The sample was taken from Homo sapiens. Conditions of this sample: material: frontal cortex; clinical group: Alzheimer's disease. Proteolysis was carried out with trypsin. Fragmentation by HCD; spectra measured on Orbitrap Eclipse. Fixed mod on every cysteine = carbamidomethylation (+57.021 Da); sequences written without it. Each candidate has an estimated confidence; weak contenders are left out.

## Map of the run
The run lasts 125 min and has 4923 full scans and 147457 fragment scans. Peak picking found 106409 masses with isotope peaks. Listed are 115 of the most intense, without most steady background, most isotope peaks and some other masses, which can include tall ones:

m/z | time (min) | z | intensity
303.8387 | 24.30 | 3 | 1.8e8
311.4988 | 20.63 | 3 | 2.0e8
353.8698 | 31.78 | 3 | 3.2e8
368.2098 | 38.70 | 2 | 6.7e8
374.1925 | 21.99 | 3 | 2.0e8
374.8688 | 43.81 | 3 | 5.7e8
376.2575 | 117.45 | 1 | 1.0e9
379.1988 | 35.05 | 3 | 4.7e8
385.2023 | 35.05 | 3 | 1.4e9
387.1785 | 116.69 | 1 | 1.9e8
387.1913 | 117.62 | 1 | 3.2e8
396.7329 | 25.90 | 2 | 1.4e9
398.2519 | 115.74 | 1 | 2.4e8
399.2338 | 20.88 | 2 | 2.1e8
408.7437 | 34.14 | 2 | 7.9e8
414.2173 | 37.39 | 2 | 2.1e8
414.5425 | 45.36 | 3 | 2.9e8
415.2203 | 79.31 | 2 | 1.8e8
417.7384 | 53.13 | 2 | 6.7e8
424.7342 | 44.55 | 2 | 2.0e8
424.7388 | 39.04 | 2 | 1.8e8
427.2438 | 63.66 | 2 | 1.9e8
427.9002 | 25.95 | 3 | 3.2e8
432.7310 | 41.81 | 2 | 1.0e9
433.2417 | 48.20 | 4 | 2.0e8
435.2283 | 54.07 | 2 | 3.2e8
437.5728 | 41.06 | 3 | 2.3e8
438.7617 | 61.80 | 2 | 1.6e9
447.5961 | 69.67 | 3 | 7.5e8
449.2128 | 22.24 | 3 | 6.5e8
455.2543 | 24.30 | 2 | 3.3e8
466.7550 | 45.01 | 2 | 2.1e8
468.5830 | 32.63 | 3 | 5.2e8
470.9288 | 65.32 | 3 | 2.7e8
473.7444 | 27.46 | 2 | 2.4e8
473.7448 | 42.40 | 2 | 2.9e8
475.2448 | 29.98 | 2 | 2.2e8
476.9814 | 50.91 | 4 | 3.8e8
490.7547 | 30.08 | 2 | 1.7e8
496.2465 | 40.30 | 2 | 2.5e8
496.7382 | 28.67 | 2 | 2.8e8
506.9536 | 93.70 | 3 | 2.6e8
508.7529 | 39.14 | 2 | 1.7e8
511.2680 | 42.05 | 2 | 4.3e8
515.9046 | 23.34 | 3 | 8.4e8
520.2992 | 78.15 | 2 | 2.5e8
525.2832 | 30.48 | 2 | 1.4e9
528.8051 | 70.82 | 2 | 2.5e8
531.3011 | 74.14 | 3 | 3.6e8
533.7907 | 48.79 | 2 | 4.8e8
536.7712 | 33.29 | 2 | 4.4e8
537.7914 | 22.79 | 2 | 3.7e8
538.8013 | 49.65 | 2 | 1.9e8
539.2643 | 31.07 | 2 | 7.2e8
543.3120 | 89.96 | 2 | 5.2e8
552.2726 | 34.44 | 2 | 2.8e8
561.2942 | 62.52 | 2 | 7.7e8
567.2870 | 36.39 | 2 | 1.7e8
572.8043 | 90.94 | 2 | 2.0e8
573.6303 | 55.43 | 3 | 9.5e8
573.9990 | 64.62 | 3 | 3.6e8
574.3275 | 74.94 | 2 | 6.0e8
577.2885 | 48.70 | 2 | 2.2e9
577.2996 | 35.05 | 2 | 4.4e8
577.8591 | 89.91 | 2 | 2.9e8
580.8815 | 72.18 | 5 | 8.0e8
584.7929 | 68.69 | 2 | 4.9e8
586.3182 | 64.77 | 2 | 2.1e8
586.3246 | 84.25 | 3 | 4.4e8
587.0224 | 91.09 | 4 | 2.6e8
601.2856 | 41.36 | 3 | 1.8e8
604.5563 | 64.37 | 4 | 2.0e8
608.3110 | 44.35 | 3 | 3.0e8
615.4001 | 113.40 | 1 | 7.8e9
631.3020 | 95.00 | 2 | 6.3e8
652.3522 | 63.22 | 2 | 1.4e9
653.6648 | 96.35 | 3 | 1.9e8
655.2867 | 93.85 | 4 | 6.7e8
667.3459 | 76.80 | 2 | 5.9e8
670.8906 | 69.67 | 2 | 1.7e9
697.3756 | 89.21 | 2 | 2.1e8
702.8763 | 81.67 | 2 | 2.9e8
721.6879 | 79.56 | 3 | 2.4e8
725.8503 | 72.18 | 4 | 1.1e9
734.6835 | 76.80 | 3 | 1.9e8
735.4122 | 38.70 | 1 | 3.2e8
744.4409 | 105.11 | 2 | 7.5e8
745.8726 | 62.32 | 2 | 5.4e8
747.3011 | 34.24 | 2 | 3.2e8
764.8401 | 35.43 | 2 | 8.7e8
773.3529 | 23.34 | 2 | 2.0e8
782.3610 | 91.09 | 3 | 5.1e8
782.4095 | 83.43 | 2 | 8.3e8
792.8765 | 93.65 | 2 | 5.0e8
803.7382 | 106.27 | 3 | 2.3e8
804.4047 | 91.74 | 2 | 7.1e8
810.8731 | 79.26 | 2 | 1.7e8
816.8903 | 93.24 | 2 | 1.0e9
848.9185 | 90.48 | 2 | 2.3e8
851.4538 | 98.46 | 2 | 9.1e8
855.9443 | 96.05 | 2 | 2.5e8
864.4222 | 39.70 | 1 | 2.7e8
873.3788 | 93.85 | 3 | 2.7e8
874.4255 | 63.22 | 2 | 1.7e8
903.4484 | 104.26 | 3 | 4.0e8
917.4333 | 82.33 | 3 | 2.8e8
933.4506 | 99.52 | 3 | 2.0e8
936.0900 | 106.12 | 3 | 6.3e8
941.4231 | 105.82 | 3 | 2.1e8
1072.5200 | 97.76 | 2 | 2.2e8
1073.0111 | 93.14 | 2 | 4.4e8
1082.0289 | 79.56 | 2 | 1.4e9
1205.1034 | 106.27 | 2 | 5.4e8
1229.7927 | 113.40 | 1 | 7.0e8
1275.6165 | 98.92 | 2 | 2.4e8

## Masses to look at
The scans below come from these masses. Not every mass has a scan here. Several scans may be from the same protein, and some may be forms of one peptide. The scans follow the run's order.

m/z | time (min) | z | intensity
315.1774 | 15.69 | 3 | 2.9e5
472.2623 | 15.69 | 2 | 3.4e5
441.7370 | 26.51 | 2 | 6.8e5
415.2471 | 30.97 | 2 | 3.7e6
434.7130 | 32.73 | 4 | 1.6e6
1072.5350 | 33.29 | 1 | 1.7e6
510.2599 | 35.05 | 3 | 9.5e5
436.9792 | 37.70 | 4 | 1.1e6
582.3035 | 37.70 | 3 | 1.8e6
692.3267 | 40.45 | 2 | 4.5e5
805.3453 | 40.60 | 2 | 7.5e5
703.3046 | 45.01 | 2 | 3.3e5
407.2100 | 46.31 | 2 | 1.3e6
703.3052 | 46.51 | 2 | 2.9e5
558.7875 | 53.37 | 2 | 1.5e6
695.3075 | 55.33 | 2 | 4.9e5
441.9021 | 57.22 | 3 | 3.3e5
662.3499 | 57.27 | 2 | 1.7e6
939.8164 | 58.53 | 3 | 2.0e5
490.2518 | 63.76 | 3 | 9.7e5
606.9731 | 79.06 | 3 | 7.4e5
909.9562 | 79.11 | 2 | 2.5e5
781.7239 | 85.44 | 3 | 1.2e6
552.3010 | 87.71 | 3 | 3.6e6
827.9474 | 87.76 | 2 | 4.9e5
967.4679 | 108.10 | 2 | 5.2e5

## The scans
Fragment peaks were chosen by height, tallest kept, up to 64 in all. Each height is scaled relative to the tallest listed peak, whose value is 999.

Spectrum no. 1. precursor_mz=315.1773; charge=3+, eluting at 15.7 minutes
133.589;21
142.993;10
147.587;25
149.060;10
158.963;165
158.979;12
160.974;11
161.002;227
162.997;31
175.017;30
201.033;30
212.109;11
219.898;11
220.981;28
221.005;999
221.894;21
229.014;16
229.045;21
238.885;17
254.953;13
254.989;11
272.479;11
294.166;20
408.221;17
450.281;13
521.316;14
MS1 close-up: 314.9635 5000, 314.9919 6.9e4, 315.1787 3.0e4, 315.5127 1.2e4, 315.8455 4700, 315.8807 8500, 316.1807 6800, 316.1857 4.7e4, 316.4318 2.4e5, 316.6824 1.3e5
Candidate peptides:
1. RHEAFRK	0.90
Fragment assignments:
- b2^2, 147.587
- b3^2, 212.109
- b2, 294.166
- y3, 450.281
- y4, 521.316

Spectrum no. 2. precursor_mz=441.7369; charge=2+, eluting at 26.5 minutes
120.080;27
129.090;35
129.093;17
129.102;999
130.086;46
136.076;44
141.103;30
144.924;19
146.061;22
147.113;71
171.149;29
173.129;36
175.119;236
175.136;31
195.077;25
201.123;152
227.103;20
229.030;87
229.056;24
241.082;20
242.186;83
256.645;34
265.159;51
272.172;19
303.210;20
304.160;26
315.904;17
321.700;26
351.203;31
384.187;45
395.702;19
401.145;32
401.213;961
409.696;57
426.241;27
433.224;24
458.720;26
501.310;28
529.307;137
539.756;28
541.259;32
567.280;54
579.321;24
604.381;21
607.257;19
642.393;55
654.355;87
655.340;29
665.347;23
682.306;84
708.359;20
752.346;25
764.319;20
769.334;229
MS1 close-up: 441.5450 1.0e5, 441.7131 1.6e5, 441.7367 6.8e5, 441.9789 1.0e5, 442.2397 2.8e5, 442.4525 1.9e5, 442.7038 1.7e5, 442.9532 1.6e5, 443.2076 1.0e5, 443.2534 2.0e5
Candidate peptides:
1. [Gln->pyro-Glu]-QELKPER	0.99
Fragment assignments:
- y1, 175.119
- b2, 241.082
- y4-NH3^2, 256.645
- y4^2, 265.159
- y2, 304.160
- y5^2, 321.700
- y3-NH3, 384.187
- y3, 401.213
- precursor-NH3^2, 433.224
- y4, 529.307
- b5, 579.321
- y5, 642.393
- b6, 708.359
Looks chimeric with: ISDSEGFK (2+), giving y1 147.113, b2 201.123, y3 351.203, y5 567.280, y6 682.306, y7 769.334

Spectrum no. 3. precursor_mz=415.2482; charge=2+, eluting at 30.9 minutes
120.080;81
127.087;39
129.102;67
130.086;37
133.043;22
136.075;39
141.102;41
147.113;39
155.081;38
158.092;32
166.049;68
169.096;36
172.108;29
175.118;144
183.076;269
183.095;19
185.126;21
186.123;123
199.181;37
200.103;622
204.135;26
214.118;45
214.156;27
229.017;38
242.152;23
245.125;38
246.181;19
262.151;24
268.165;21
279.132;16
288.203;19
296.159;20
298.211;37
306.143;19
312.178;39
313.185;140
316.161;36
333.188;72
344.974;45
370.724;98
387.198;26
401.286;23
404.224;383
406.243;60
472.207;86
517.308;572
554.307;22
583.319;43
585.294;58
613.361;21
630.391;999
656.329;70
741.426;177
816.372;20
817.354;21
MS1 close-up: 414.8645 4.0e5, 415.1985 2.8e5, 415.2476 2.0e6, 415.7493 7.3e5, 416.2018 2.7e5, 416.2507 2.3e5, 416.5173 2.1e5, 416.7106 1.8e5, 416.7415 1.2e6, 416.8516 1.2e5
Candidate peptides:
1. AQLLAASR	0.99
Fragment assignments:
- y1-NH3, 158.092
- a2, 172.108
- y1, 175.118
- b2-NH3, 183.076
- internal LA, 185.126
- b2, 200.103
- y2-NH3, 245.125
- y2, 262.151
- b3-NH3, 296.159
- internal LLA, 298.211
- b3, 313.185
- y3-NH3, 316.161
- y3, 333.188
- y7-H2O^2, 370.724
- y4-NH3, 387.198
- y4, 404.224
- precursor-H2O^2, 406.243
- y5, 517.308
- y6-NH3, 613.361
- y6, 630.391
- y7-NH3, 741.426

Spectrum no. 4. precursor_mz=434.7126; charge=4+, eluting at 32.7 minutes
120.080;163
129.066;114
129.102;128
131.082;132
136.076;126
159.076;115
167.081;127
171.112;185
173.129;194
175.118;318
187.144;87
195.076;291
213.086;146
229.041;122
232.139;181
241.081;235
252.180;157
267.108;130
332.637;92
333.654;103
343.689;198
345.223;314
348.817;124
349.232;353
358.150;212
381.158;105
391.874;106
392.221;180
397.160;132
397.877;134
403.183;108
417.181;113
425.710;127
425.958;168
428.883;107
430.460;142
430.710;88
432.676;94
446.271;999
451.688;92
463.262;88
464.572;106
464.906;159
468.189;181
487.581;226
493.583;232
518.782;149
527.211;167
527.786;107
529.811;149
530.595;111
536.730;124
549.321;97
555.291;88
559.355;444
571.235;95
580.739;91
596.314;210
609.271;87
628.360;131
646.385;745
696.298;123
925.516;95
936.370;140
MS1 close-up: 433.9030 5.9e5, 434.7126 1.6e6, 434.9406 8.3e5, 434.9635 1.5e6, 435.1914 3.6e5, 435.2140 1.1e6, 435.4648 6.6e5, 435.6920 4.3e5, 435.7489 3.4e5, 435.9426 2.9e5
Candidate peptides:
1. QESAEHEAAHSLTLGR	0.99
Fragment assignments:
- internal SA-CO, 131.082
- internal SA, 159.076
- internal LG, 171.112
- y1, 175.118
- y2, 232.139
- b2-NH3, 241.081
- internal EH, 267.108
- b6-H2O^2, 332.637
- y3, 345.223
- y7^2, 392.221
- b7-H2O^2, 397.160
- y11^3, 397.877
- precursor-NH3^4, 430.460
- precursor-NH3^4 13C, 430.710
- b8-H2O^2, 432.676
- y4, 446.271
- y9^2, 463.262
- y13^3, 464.572
- y13^3 13C, 464.906
- b9-H2O^2, 468.189
- y14^3, 493.583
- y10-H2O^2, 518.782
- b5-H2O, 527.211
- y10^2, 527.786
- b10-H2O^2, 536.730
- y5, 559.355
- b11-NH3^2, 580.739
- y11^2, 596.314
- y6, 646.385
- y9, 925.516
- b9-NH3, 936.370

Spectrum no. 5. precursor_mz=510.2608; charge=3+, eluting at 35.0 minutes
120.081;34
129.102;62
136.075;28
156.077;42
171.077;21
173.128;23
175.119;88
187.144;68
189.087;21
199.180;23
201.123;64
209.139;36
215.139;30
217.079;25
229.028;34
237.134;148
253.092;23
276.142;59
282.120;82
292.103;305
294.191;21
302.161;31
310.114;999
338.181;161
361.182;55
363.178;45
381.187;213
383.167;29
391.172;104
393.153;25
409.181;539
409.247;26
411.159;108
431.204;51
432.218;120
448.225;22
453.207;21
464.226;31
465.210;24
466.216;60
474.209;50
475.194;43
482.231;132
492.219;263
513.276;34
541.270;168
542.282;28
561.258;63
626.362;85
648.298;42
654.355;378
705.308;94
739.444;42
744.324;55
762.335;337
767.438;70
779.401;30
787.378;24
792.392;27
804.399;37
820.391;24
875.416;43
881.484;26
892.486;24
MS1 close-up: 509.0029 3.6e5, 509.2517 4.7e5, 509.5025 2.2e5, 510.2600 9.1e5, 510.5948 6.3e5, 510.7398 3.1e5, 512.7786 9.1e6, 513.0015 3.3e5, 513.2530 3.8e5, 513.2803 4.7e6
Candidate peptides:
1. RPESALLGGSEAGER	0.99
Fragment assignments:
- y1, 175.119
- b2-NH3, 237.134
- y3, 361.182
- y4, 432.218
- b4-NH3, 453.207
- a5, 513.276
- b5, 541.270
- y5, 561.258
- a6, 626.362
- y6, 648.298
- b6, 654.355
- y7, 705.308
- a7, 739.444
- y8-H2O, 744.324
- y8, 762.335
- b7, 767.438
- y9, 875.416
- b9, 881.484

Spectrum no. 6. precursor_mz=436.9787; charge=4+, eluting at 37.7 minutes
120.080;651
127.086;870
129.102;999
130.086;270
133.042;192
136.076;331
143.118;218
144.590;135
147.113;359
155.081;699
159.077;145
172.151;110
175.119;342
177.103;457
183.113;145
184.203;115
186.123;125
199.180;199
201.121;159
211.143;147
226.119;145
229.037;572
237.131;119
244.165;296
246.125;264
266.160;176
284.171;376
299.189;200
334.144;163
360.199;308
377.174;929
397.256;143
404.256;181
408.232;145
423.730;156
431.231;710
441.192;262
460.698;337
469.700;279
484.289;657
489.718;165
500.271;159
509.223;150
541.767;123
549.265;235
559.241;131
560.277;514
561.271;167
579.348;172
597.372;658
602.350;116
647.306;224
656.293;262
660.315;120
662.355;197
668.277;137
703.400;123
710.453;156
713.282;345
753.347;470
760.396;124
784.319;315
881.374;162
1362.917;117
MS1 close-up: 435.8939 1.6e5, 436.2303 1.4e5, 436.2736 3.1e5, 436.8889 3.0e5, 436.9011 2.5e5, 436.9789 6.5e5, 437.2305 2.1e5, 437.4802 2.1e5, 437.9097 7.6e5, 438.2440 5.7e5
Candidate peptides:
1. GPASGSTHGGEPLLSLHK	0.99
Fragment assignments:
- a2, 127.086
- y1-H2O, 129.102
- y1-NH3, 130.086
- y1, 147.113
- b2, 155.081
- b3, 226.119
- y2-H2O, 266.160
- y2, 284.171
- y5^2, 299.189
- y3, 397.256
- y7^2, 404.256
- b11-H2O^2, 460.698
- b11^2, 469.700
- y4, 484.289
- b12-H2O^2, 509.223
- y5, 597.372
- y6, 710.453
- y15^2, 760.396

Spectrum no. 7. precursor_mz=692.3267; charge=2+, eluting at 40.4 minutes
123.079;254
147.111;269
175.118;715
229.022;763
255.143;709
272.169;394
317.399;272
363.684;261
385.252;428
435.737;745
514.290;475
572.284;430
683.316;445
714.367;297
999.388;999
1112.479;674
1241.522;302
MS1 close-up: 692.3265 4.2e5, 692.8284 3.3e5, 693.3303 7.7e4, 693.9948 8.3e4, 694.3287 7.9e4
Candidate peptides:
1. [Gln->pyro-Glu]-QESADRAEELPR	0.99
Fragment assignments:
- y1, 175.118
- y2-NH3, 255.143
- y2, 272.169
- y3, 385.252
- y7^2, 435.737
- y4, 514.290
- y10^2, 572.284
- precursor-H2O^2, 683.316
- y6, 714.367
- b9, 999.388
- b10, 1112.479

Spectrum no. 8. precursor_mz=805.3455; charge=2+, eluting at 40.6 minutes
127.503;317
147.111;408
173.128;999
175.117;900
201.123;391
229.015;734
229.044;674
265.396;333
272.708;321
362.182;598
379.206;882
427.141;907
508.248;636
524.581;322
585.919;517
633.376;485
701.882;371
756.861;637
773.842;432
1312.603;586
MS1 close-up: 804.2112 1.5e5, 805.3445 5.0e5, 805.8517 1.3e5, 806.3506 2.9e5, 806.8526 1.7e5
Candidate peptides: unidentified

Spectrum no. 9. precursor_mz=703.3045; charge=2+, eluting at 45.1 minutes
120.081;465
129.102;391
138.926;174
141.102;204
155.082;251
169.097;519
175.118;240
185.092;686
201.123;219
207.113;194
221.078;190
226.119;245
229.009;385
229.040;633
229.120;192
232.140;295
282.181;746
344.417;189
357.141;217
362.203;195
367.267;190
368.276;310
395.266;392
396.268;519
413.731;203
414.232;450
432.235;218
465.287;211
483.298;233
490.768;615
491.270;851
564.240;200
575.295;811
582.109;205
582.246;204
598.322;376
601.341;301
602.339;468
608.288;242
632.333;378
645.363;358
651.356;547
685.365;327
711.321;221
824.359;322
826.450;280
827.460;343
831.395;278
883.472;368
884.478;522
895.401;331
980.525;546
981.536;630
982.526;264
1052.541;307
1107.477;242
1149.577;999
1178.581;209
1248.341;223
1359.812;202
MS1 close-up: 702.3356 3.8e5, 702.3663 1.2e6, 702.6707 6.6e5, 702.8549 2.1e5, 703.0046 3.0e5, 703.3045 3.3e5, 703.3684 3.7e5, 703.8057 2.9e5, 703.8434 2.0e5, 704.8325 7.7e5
Candidate peptides:
1. FSEFASETGM[Oxidation]AGR	0.90
Fragment assignments:
- immonium F, 120.081
- y1, 175.118
- a2, 207.113
- y2, 232.140
- b5-H2O, 564.240
- b5, 582.246
- y6, 608.288
- y8, 824.359
- y9-CH4SO, 831.395
- y9, 895.401

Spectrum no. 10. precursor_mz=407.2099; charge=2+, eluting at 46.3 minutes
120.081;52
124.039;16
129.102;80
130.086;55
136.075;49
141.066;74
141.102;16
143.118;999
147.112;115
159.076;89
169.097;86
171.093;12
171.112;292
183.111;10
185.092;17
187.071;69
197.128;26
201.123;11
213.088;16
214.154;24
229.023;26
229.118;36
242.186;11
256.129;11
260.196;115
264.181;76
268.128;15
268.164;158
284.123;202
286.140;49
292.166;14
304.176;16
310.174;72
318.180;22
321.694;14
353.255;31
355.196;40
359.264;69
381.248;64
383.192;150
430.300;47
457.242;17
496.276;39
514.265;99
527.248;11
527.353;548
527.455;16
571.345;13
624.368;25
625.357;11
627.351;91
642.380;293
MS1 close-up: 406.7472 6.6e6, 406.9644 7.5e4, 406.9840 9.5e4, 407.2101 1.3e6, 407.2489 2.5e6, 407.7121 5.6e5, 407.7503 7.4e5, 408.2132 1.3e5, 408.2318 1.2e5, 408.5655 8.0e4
Candidate peptides:
1. GELGFYK	0.99
Fragment assignments:
- immonium F, 120.081
- y1-H2O, 129.102
- y1-NH3, 130.086
- immonium Y, 136.075
- y1, 147.112
- a2, 159.076
- b2, 187.071
- y2-H2O, 292.166
- y2, 310.174
- y3, 457.242
- y4, 514.265
- y5, 627.351

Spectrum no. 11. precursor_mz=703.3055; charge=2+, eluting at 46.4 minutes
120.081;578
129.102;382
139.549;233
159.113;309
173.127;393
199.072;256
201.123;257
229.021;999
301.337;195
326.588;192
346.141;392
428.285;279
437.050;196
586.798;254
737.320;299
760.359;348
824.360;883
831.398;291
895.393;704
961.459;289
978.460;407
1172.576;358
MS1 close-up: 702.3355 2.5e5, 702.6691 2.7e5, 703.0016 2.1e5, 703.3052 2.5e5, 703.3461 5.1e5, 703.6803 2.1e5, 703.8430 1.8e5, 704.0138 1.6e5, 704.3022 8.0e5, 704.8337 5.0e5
Candidate peptides:
1. FSEFASETGM[Oxidation]AGR	0.90
Fragment assignments:
- immonium F, 120.081
- b3-H2O, 346.141
- y7, 737.320
- y8-CH4SO, 760.359
- y8, 824.360
- y9-CH4SO, 831.398
- y9, 895.393
- y10-CH4SO, 978.460

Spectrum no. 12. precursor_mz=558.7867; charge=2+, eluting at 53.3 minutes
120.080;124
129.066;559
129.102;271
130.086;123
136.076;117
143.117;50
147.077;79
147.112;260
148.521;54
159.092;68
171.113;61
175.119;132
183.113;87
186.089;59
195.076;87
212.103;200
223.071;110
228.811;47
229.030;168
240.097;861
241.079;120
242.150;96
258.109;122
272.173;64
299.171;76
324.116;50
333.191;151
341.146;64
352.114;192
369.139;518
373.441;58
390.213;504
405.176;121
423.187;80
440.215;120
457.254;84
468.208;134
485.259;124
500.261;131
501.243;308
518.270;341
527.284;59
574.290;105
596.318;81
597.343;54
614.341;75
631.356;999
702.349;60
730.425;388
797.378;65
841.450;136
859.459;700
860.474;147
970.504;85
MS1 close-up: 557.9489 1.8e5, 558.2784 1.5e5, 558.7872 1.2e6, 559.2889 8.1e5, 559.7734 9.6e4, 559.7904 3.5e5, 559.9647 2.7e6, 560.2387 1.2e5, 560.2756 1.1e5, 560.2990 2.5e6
Candidate peptides:
1. EQEVLQGWK	0.99
Fragment assignments:
- y1-H2O, 129.102
- y1-NH3, 130.086
- y1, 147.112
- immonium W, 159.092
- internal QG, 186.089
- b2-H2O, 240.097
- b2-NH3, 241.079
- internal LQ, 242.150
- b2, 258.109
- internal LQG, 299.171
- y2, 333.191
- b3-H2O, 369.139
- y3, 390.213
- b4-H2O, 468.208
- y8-H2O^2, 485.259
- y4-H2O, 500.261
- y4-NH3, 501.243
- y4, 518.270
- y5, 631.356
- y6, 730.425
- y7-H2O, 841.450
- y7, 859.459
- y8-NH3, 970.504

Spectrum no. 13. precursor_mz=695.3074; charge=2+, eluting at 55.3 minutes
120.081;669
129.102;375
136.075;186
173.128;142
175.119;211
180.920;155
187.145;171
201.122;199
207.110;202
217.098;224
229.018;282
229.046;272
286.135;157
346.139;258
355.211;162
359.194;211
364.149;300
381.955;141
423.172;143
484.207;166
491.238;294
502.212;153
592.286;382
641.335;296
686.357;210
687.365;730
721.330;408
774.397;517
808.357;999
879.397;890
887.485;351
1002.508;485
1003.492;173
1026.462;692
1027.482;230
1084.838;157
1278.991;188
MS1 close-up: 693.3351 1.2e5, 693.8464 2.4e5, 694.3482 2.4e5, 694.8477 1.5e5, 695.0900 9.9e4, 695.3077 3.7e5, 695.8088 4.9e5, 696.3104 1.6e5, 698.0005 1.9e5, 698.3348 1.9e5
Compared with scan 9, the neutral mass is about 15.99 Da lighter. The peaks in common include scan 9's y1. Shifted by that mass: scan 9's y6 to 592.286, y8 to 808.357, y9 to 879.397.
Candidate peptides:
1. FSEFASETGMAGR	0.99
Fragment assignments:
- immonium F, 120.081
- y1, 175.119
- a2, 207.110
- b2-H2O, 217.098
- b3-H2O, 346.139
- b3, 364.149
- y5, 491.238
- y6, 592.286
- y7, 721.330
- y8, 808.357
- y9, 879.397
- y10, 1026.462

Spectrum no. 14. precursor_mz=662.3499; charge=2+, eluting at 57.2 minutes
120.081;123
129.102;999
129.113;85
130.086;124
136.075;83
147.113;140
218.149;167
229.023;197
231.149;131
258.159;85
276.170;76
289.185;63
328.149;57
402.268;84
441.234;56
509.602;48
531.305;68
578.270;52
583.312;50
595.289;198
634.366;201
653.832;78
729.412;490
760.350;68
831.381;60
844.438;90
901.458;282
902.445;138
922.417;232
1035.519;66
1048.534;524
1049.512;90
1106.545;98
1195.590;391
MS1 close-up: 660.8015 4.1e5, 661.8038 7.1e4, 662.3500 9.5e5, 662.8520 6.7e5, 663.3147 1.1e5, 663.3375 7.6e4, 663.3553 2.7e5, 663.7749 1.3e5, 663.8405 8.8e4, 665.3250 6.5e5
Candidate peptides:
1. KFFGDPTELAAK	0.99
Fragment assignments:
- immonium F, 120.081
- y1-H2O, 129.102
- y1-NH3, 130.086
- y1, 147.113
- y2, 218.149
- b2-H2O, 258.159
- b2, 276.170
- y3, 289.185
- internal PTE, 328.149
- y4, 402.268
- internal PTEL, 441.234
- y5, 531.305
- b5-NH3, 578.270
- b5, 595.289
- precursor-NH3^2, 653.832
- y7, 729.412
- y8, 844.438
- y9, 901.458
- b8, 922.417
- b9, 1035.519
- y10, 1048.534
- b10, 1106.545
- y11, 1195.590

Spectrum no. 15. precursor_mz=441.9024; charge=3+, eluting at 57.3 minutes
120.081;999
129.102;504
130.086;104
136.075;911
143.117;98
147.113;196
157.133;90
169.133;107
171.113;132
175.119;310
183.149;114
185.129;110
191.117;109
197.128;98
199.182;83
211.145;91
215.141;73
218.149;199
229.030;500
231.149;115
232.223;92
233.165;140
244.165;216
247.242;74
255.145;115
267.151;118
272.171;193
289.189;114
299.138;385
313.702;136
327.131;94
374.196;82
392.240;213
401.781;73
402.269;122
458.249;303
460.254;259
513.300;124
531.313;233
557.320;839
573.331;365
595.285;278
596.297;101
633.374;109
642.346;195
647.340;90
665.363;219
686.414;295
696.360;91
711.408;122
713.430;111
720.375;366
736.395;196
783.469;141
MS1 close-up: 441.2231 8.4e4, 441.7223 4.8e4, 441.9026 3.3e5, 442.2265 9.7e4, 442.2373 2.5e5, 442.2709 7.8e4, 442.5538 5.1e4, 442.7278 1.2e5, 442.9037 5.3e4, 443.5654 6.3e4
The same neutral mass as scan 14, at another charge and at about the same time. Recurring here: scan 14's b5, y1, y2, y3, y4 and y5.
Candidate peptides:
1. KFFGDPTELAAK	0.99
Fragment assignments:
- immonium F, 120.081
- y1-H2O, 129.102
- y1-NH3, 130.086
- y1, 147.113
- y2, 218.149
- y3, 289.189
- y4, 402.269
- y5-H2O, 513.300
- y5, 531.313
- b5, 595.285
- y7-H2O, 711.408

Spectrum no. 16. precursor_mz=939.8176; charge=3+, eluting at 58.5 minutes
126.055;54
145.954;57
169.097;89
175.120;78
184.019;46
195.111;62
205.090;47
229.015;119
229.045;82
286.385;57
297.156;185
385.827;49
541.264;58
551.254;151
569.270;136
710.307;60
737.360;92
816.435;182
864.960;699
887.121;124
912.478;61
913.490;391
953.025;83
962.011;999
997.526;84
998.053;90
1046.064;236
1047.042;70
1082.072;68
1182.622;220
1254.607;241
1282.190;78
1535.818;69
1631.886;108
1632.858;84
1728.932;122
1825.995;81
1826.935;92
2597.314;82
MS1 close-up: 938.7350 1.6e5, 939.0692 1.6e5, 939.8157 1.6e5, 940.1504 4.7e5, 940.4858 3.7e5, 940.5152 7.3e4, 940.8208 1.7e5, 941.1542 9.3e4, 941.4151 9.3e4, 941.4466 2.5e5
Candidate peptides:
1. SAPAQGGSAPAPPPPPTHTVQHEGFLLR	0.90
Fragment assignments:
- internal AP, 169.097
- y1, 175.120
- internal PAQ, 297.156
- b7-H2O, 551.254
- b7, 569.270
- b9-NH3, 710.307
- y14^2, 816.435
- y15^2, 864.960
- y16^2, 913.490
- y17-H2O^2, 953.025
- y17^2, 962.011
- y18^2, 997.526
- y19^2, 1046.064
- y10-NH3, 1182.622
- y14, 1631.886
- y15, 1728.932
- y16, 1825.995

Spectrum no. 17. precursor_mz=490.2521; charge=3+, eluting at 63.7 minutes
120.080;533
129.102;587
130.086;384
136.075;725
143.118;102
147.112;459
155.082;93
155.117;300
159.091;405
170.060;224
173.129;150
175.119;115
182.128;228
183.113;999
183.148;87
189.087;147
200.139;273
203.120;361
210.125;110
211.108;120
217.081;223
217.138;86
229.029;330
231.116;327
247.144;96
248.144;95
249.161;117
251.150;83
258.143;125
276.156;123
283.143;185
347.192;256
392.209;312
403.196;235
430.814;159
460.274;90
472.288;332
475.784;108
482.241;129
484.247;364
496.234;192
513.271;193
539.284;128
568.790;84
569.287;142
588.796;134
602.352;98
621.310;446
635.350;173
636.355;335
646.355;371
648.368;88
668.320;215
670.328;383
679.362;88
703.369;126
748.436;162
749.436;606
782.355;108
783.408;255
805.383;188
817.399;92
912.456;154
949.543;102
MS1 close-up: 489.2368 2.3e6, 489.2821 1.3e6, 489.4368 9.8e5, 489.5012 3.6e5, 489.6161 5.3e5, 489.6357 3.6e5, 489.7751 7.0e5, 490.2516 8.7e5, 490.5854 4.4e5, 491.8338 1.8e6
Candidate peptides:
1. QVSELEHWIAEK	0.99
Fragment assignments:
- y1-H2O, 129.102
- y1-NH3, 130.086
- y1, 147.112
- immonium W, 159.091
- a2, 200.139
- b2-H2O, 210.125
- b2-NH3, 211.108
- y2-H2O, 258.143
- y2, 276.156
- y3, 347.192
- y6^2, 392.209
- b7-H2O^2, 403.196
- y4, 460.274
- precursor-H2O^3, 484.247
- b8-H2O^2, 496.234
- y8^2, 513.271
- b5-H2O, 539.284
- y9-H2O^2, 568.790
- y9-NH3^2, 569.287
- y10^2, 621.310
- y5, 646.355
- b6-H2O, 668.320
- y6, 783.408
- b7-H2O, 805.383
- y7, 912.456

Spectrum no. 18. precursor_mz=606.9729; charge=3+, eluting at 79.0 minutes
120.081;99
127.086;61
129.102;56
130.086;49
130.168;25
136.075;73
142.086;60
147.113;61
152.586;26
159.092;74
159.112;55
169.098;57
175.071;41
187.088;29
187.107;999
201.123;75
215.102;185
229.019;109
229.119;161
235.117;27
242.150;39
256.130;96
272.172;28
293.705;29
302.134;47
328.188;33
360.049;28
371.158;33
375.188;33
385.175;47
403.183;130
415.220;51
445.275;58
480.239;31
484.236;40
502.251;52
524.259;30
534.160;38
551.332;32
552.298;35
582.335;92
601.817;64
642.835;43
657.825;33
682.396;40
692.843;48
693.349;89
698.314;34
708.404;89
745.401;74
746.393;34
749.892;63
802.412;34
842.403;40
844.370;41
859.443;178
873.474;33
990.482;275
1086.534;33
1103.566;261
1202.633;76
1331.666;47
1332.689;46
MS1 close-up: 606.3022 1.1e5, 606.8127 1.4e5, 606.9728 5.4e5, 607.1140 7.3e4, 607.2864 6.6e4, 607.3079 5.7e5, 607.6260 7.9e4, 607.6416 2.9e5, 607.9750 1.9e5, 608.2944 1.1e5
Candidate peptides:
1. DVSSVEVLMNYHQGLK	0.99
Fragment assignments:
- y1-H2O, 129.102
- y1-NH3, 130.086
- immonium Y, 136.075
- y1, 147.113
- y3^2, 159.112
- internal SS, 175.071
- a2, 187.107
- internal VE-CO, 201.123
- b2, 215.102
- internal VE, 229.119
- b3, 302.134
- internal VEV, 328.188
- b4-H2O, 371.158
- internal SSVE, 403.183
- internal SVEV, 415.220
- y4, 445.275
- y5, 582.335
- y10^2, 601.817
- y11-NH3^2, 657.825
- y6, 745.401
- y7-NH3, 842.403
- y7, 859.443
- y8, 990.482
- y9-NH3, 1086.534
- y9, 1103.566
- y10, 1202.633
- y11, 1331.666

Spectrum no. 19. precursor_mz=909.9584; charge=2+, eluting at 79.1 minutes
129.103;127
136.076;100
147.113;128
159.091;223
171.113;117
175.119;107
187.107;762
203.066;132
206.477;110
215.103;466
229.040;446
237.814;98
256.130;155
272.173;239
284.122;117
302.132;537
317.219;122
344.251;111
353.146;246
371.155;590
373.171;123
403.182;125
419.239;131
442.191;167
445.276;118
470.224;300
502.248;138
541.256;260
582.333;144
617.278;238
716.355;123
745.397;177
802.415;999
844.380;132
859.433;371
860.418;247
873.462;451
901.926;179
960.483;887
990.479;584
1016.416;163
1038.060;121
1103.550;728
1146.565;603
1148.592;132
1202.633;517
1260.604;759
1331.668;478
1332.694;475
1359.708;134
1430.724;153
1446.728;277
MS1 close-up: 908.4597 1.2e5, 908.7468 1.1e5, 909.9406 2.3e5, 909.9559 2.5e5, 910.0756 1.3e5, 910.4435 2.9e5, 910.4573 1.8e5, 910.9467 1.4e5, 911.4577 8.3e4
Same neutral mass as scan 18, at another charge and at about the same time. Shared peaks include that scan's y4, y5, y6, y7, y8, y9, y10 and y11.
Candidate peptides:
1. DVSSVEVLMNYHQGLK	0.99
Fragment assignments:
- y1-H2O, 129.103
- immonium Y, 136.076
- y1, 147.113
- internal GL, 171.113
- a2, 187.107
- b2, 215.103
- b3-H2O, 284.122
- b3, 302.132
- y3, 317.219
- b4-H2O, 371.155
- internal SSVE, 403.182
- y4, 445.276
- b5-H2O, 470.224
- y5, 582.333
- b6, 617.278
- b7, 716.355
- y6, 745.397
- y7, 859.433
- b9, 960.483
- y8, 990.479
- y9, 1103.550
- y10, 1202.633
- y11, 1331.668
- y12, 1430.724
Looks chimeric with: SDVASVNWSAPSQAFPR (2+), giving y1 175.119, b2 203.066, y2 272.173, b4 373.171, y3 419.239, y7 802.415, y10 1146.565, y11 1260.604

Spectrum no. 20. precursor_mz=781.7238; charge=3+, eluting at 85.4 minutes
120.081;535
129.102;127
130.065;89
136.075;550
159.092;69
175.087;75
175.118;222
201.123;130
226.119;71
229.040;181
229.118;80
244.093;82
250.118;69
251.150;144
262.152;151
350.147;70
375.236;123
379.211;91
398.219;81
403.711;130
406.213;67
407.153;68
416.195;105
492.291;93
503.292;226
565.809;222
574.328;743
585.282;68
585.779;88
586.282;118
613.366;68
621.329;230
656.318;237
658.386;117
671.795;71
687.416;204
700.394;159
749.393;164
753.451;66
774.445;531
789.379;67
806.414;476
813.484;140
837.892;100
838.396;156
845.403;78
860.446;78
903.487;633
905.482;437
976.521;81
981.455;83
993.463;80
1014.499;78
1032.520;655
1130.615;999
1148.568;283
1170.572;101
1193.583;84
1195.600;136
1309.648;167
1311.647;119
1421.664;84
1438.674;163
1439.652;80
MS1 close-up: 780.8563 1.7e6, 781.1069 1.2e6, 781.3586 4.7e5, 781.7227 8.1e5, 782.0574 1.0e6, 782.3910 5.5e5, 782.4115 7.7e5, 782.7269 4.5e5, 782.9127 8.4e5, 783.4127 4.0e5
Candidate peptides:
1. HLQLEQGVENYEESIAQLSR	0.99
Fragment assignments:
- immonium Y, 136.075
- y1, 175.118
- internal SI, 201.123
- internal VE, 229.118
- internal EN, 244.093
- b2, 251.150
- y2, 262.152
- y3, 375.236
- b3, 379.211
- b7^2, 403.711
- internal ENY, 407.153
- b4, 492.291
- y4, 503.292
- y5, 574.328
- b5, 621.329
- b11^2, 656.318
- y6, 687.416
- b6, 749.393
- y7, 774.445
- b7-NH3, 789.379
- b7, 806.414
- y8, 903.487
- b8, 905.482
- y9, 1032.520
- b10, 1148.568
- y10, 1195.600
- y11, 1309.648
- b11, 1311.647
- y12-NH3, 1421.664
- y12, 1438.674

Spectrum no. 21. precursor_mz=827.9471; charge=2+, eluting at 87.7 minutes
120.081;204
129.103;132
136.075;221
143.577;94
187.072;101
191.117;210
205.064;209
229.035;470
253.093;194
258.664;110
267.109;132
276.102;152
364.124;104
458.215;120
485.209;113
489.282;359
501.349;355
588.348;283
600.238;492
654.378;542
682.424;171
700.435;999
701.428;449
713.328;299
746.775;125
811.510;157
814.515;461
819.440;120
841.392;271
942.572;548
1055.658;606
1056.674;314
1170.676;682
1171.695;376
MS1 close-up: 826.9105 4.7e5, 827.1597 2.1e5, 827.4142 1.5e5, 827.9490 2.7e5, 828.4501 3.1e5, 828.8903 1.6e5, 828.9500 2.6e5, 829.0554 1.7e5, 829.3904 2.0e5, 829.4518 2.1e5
Candidate peptides:
1. AFEHDLQLLVSQVR	0.99
Fragment assignments:
- immonium F, 120.081
- a2, 191.117
- internal HD, 253.093
- internal EH, 267.109
- b4, 485.209
- y4, 489.282
- y5, 588.348
- b5, 600.238
- y11^2, 654.378
- y6, 701.428
- b6, 713.328
- y7, 814.515
- precursor-NH3^2, 819.440
- b7, 841.392
- y8, 942.572
- y9, 1055.658
- y10, 1170.676

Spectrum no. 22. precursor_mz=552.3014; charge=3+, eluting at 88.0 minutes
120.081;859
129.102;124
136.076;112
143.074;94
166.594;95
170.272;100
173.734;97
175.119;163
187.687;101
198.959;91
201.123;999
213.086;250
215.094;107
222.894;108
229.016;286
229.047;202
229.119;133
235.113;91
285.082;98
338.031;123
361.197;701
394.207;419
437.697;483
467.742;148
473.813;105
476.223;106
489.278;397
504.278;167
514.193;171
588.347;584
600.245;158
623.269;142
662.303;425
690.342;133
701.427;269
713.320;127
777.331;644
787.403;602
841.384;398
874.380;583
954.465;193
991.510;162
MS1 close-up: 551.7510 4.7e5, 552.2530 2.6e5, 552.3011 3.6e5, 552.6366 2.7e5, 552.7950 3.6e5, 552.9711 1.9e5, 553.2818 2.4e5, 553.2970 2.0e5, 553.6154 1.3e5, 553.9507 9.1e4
Same neutral mass as scan 21, in a different charge state and at about the same time. Shared peaks include that scan's b5, b6, b7, y4, y5 and y6.
Candidate peptides:
1. AFEHDLQLLVSQVR	0.99
Fragment assignments:
- immonium F, 120.081
- y1, 175.119
- y4, 489.278
- y5, 588.347
- b5, 600.245
- y6, 701.427
- b6, 713.320
- b7, 841.384
- b8, 954.465
Looks chimeric with: DLPDWDWR (2+), giving b2 229.119, y2 361.197, y3 476.223, y4 662.303, y5 777.331, y6 874.380

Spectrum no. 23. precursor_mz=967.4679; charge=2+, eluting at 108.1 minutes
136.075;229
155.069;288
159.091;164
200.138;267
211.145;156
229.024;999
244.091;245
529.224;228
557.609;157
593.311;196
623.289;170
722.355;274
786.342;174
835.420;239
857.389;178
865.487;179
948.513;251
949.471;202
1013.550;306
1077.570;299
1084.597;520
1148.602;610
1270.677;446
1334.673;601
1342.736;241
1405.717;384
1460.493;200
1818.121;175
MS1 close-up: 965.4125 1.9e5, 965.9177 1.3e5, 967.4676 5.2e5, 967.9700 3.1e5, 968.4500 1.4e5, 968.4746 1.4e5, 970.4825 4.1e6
Candidate peptides:
1. DGLNEAWAELLELM[Oxidation]GTR	0.99
Fragment assignments:
- immonium W, 159.091
- internal NE, 244.091
- b5, 529.224
- y5, 593.311
- y6, 722.355
- b7, 786.342
- y7, 835.420
- b8, 857.389
- y8, 948.513
- y9, 1077.570
- y10-CH4SO, 1084.597
- y10, 1148.602
- y11-CH4SO, 1270.677
- y11, 1334.673
- y12, 1405.717

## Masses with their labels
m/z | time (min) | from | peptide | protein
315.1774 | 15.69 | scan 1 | RHEAFRK | SPTBN4
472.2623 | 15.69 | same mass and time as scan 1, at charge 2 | RHEAFRK | SPTBN4
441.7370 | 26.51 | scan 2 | [Gln->pyro-Glu]-QELKPER | SPTBN4
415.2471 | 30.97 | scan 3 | AQLLAASR | SPTBN4
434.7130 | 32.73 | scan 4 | QESAEHEAAHSLTLGR | SPTBN4
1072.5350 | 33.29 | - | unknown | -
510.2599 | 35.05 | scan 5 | RPESALLGGSEAGER | VGF
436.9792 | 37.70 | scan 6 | GPASGSTHGGEPLLSLHK | SPTBN4
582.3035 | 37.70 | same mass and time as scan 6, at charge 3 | GPASGSTHGGEPLLSLHK | SPTBN4
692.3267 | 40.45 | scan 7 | [Gln->pyro-Glu]-QESADRAEELPR | SPTBN4
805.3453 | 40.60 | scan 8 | unknown | -
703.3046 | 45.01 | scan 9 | FSEFASETGM[Oxidation]AGR | SPTBN4
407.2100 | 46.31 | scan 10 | GELGFYK | SPTBN4
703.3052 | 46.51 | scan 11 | FSEFASETGM[Oxidation]AGR | SPTBN4
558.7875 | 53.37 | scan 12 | EQEVLQGWK | SPTBN4
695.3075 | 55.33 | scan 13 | FSEFASETGMAGR | SPTBN4
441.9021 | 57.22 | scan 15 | KFFGDPTELAAK | SPTBN4
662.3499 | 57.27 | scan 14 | KFFGDPTELAAK | SPTBN4
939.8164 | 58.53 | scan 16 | SAPAQGGSAPAPPPPPTHTVQHEGFLLR | SPTBN4
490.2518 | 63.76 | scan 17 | QVSELEHWIAEK | SPTBN4
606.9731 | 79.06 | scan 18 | DVSSVEVLMNYHQGLK | SPTBN4
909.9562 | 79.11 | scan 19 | DVSSVEVLMNYHQGLK | SPTBN4
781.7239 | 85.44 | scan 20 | HLQLEQGVENYEESIAQLSR | SPTBN4
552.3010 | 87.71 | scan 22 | AFEHDLQLLVSQVR | SPTBN4
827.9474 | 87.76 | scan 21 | AFEHDLQLLVSQVR | SPTBN4
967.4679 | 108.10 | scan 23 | DGLNEAWAELLELM[Oxidation]GTR | SPTBN4

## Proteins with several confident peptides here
- Scans 1, 2, 3, 4, 6, 7, 9, 10, 11, 12, 13, 14, 15, 16, 17, 18, 19, 20, 21, 22 and 23: 16 peptides of Spectrin beta chain, non-erythrocytic 4 (SPTBN4, Q9H254). These scans cover residues 1663-1682, 1735-1746, 1769-1781, 1810-1834, 1879-1892, 1917-1925, 1973-1988, 2089-2095, 2132-2143, 2181-2187, 2234-2245, 2270-2285, 2400-2427, 2452-2458 and 2462-2479 of its 2564 residues.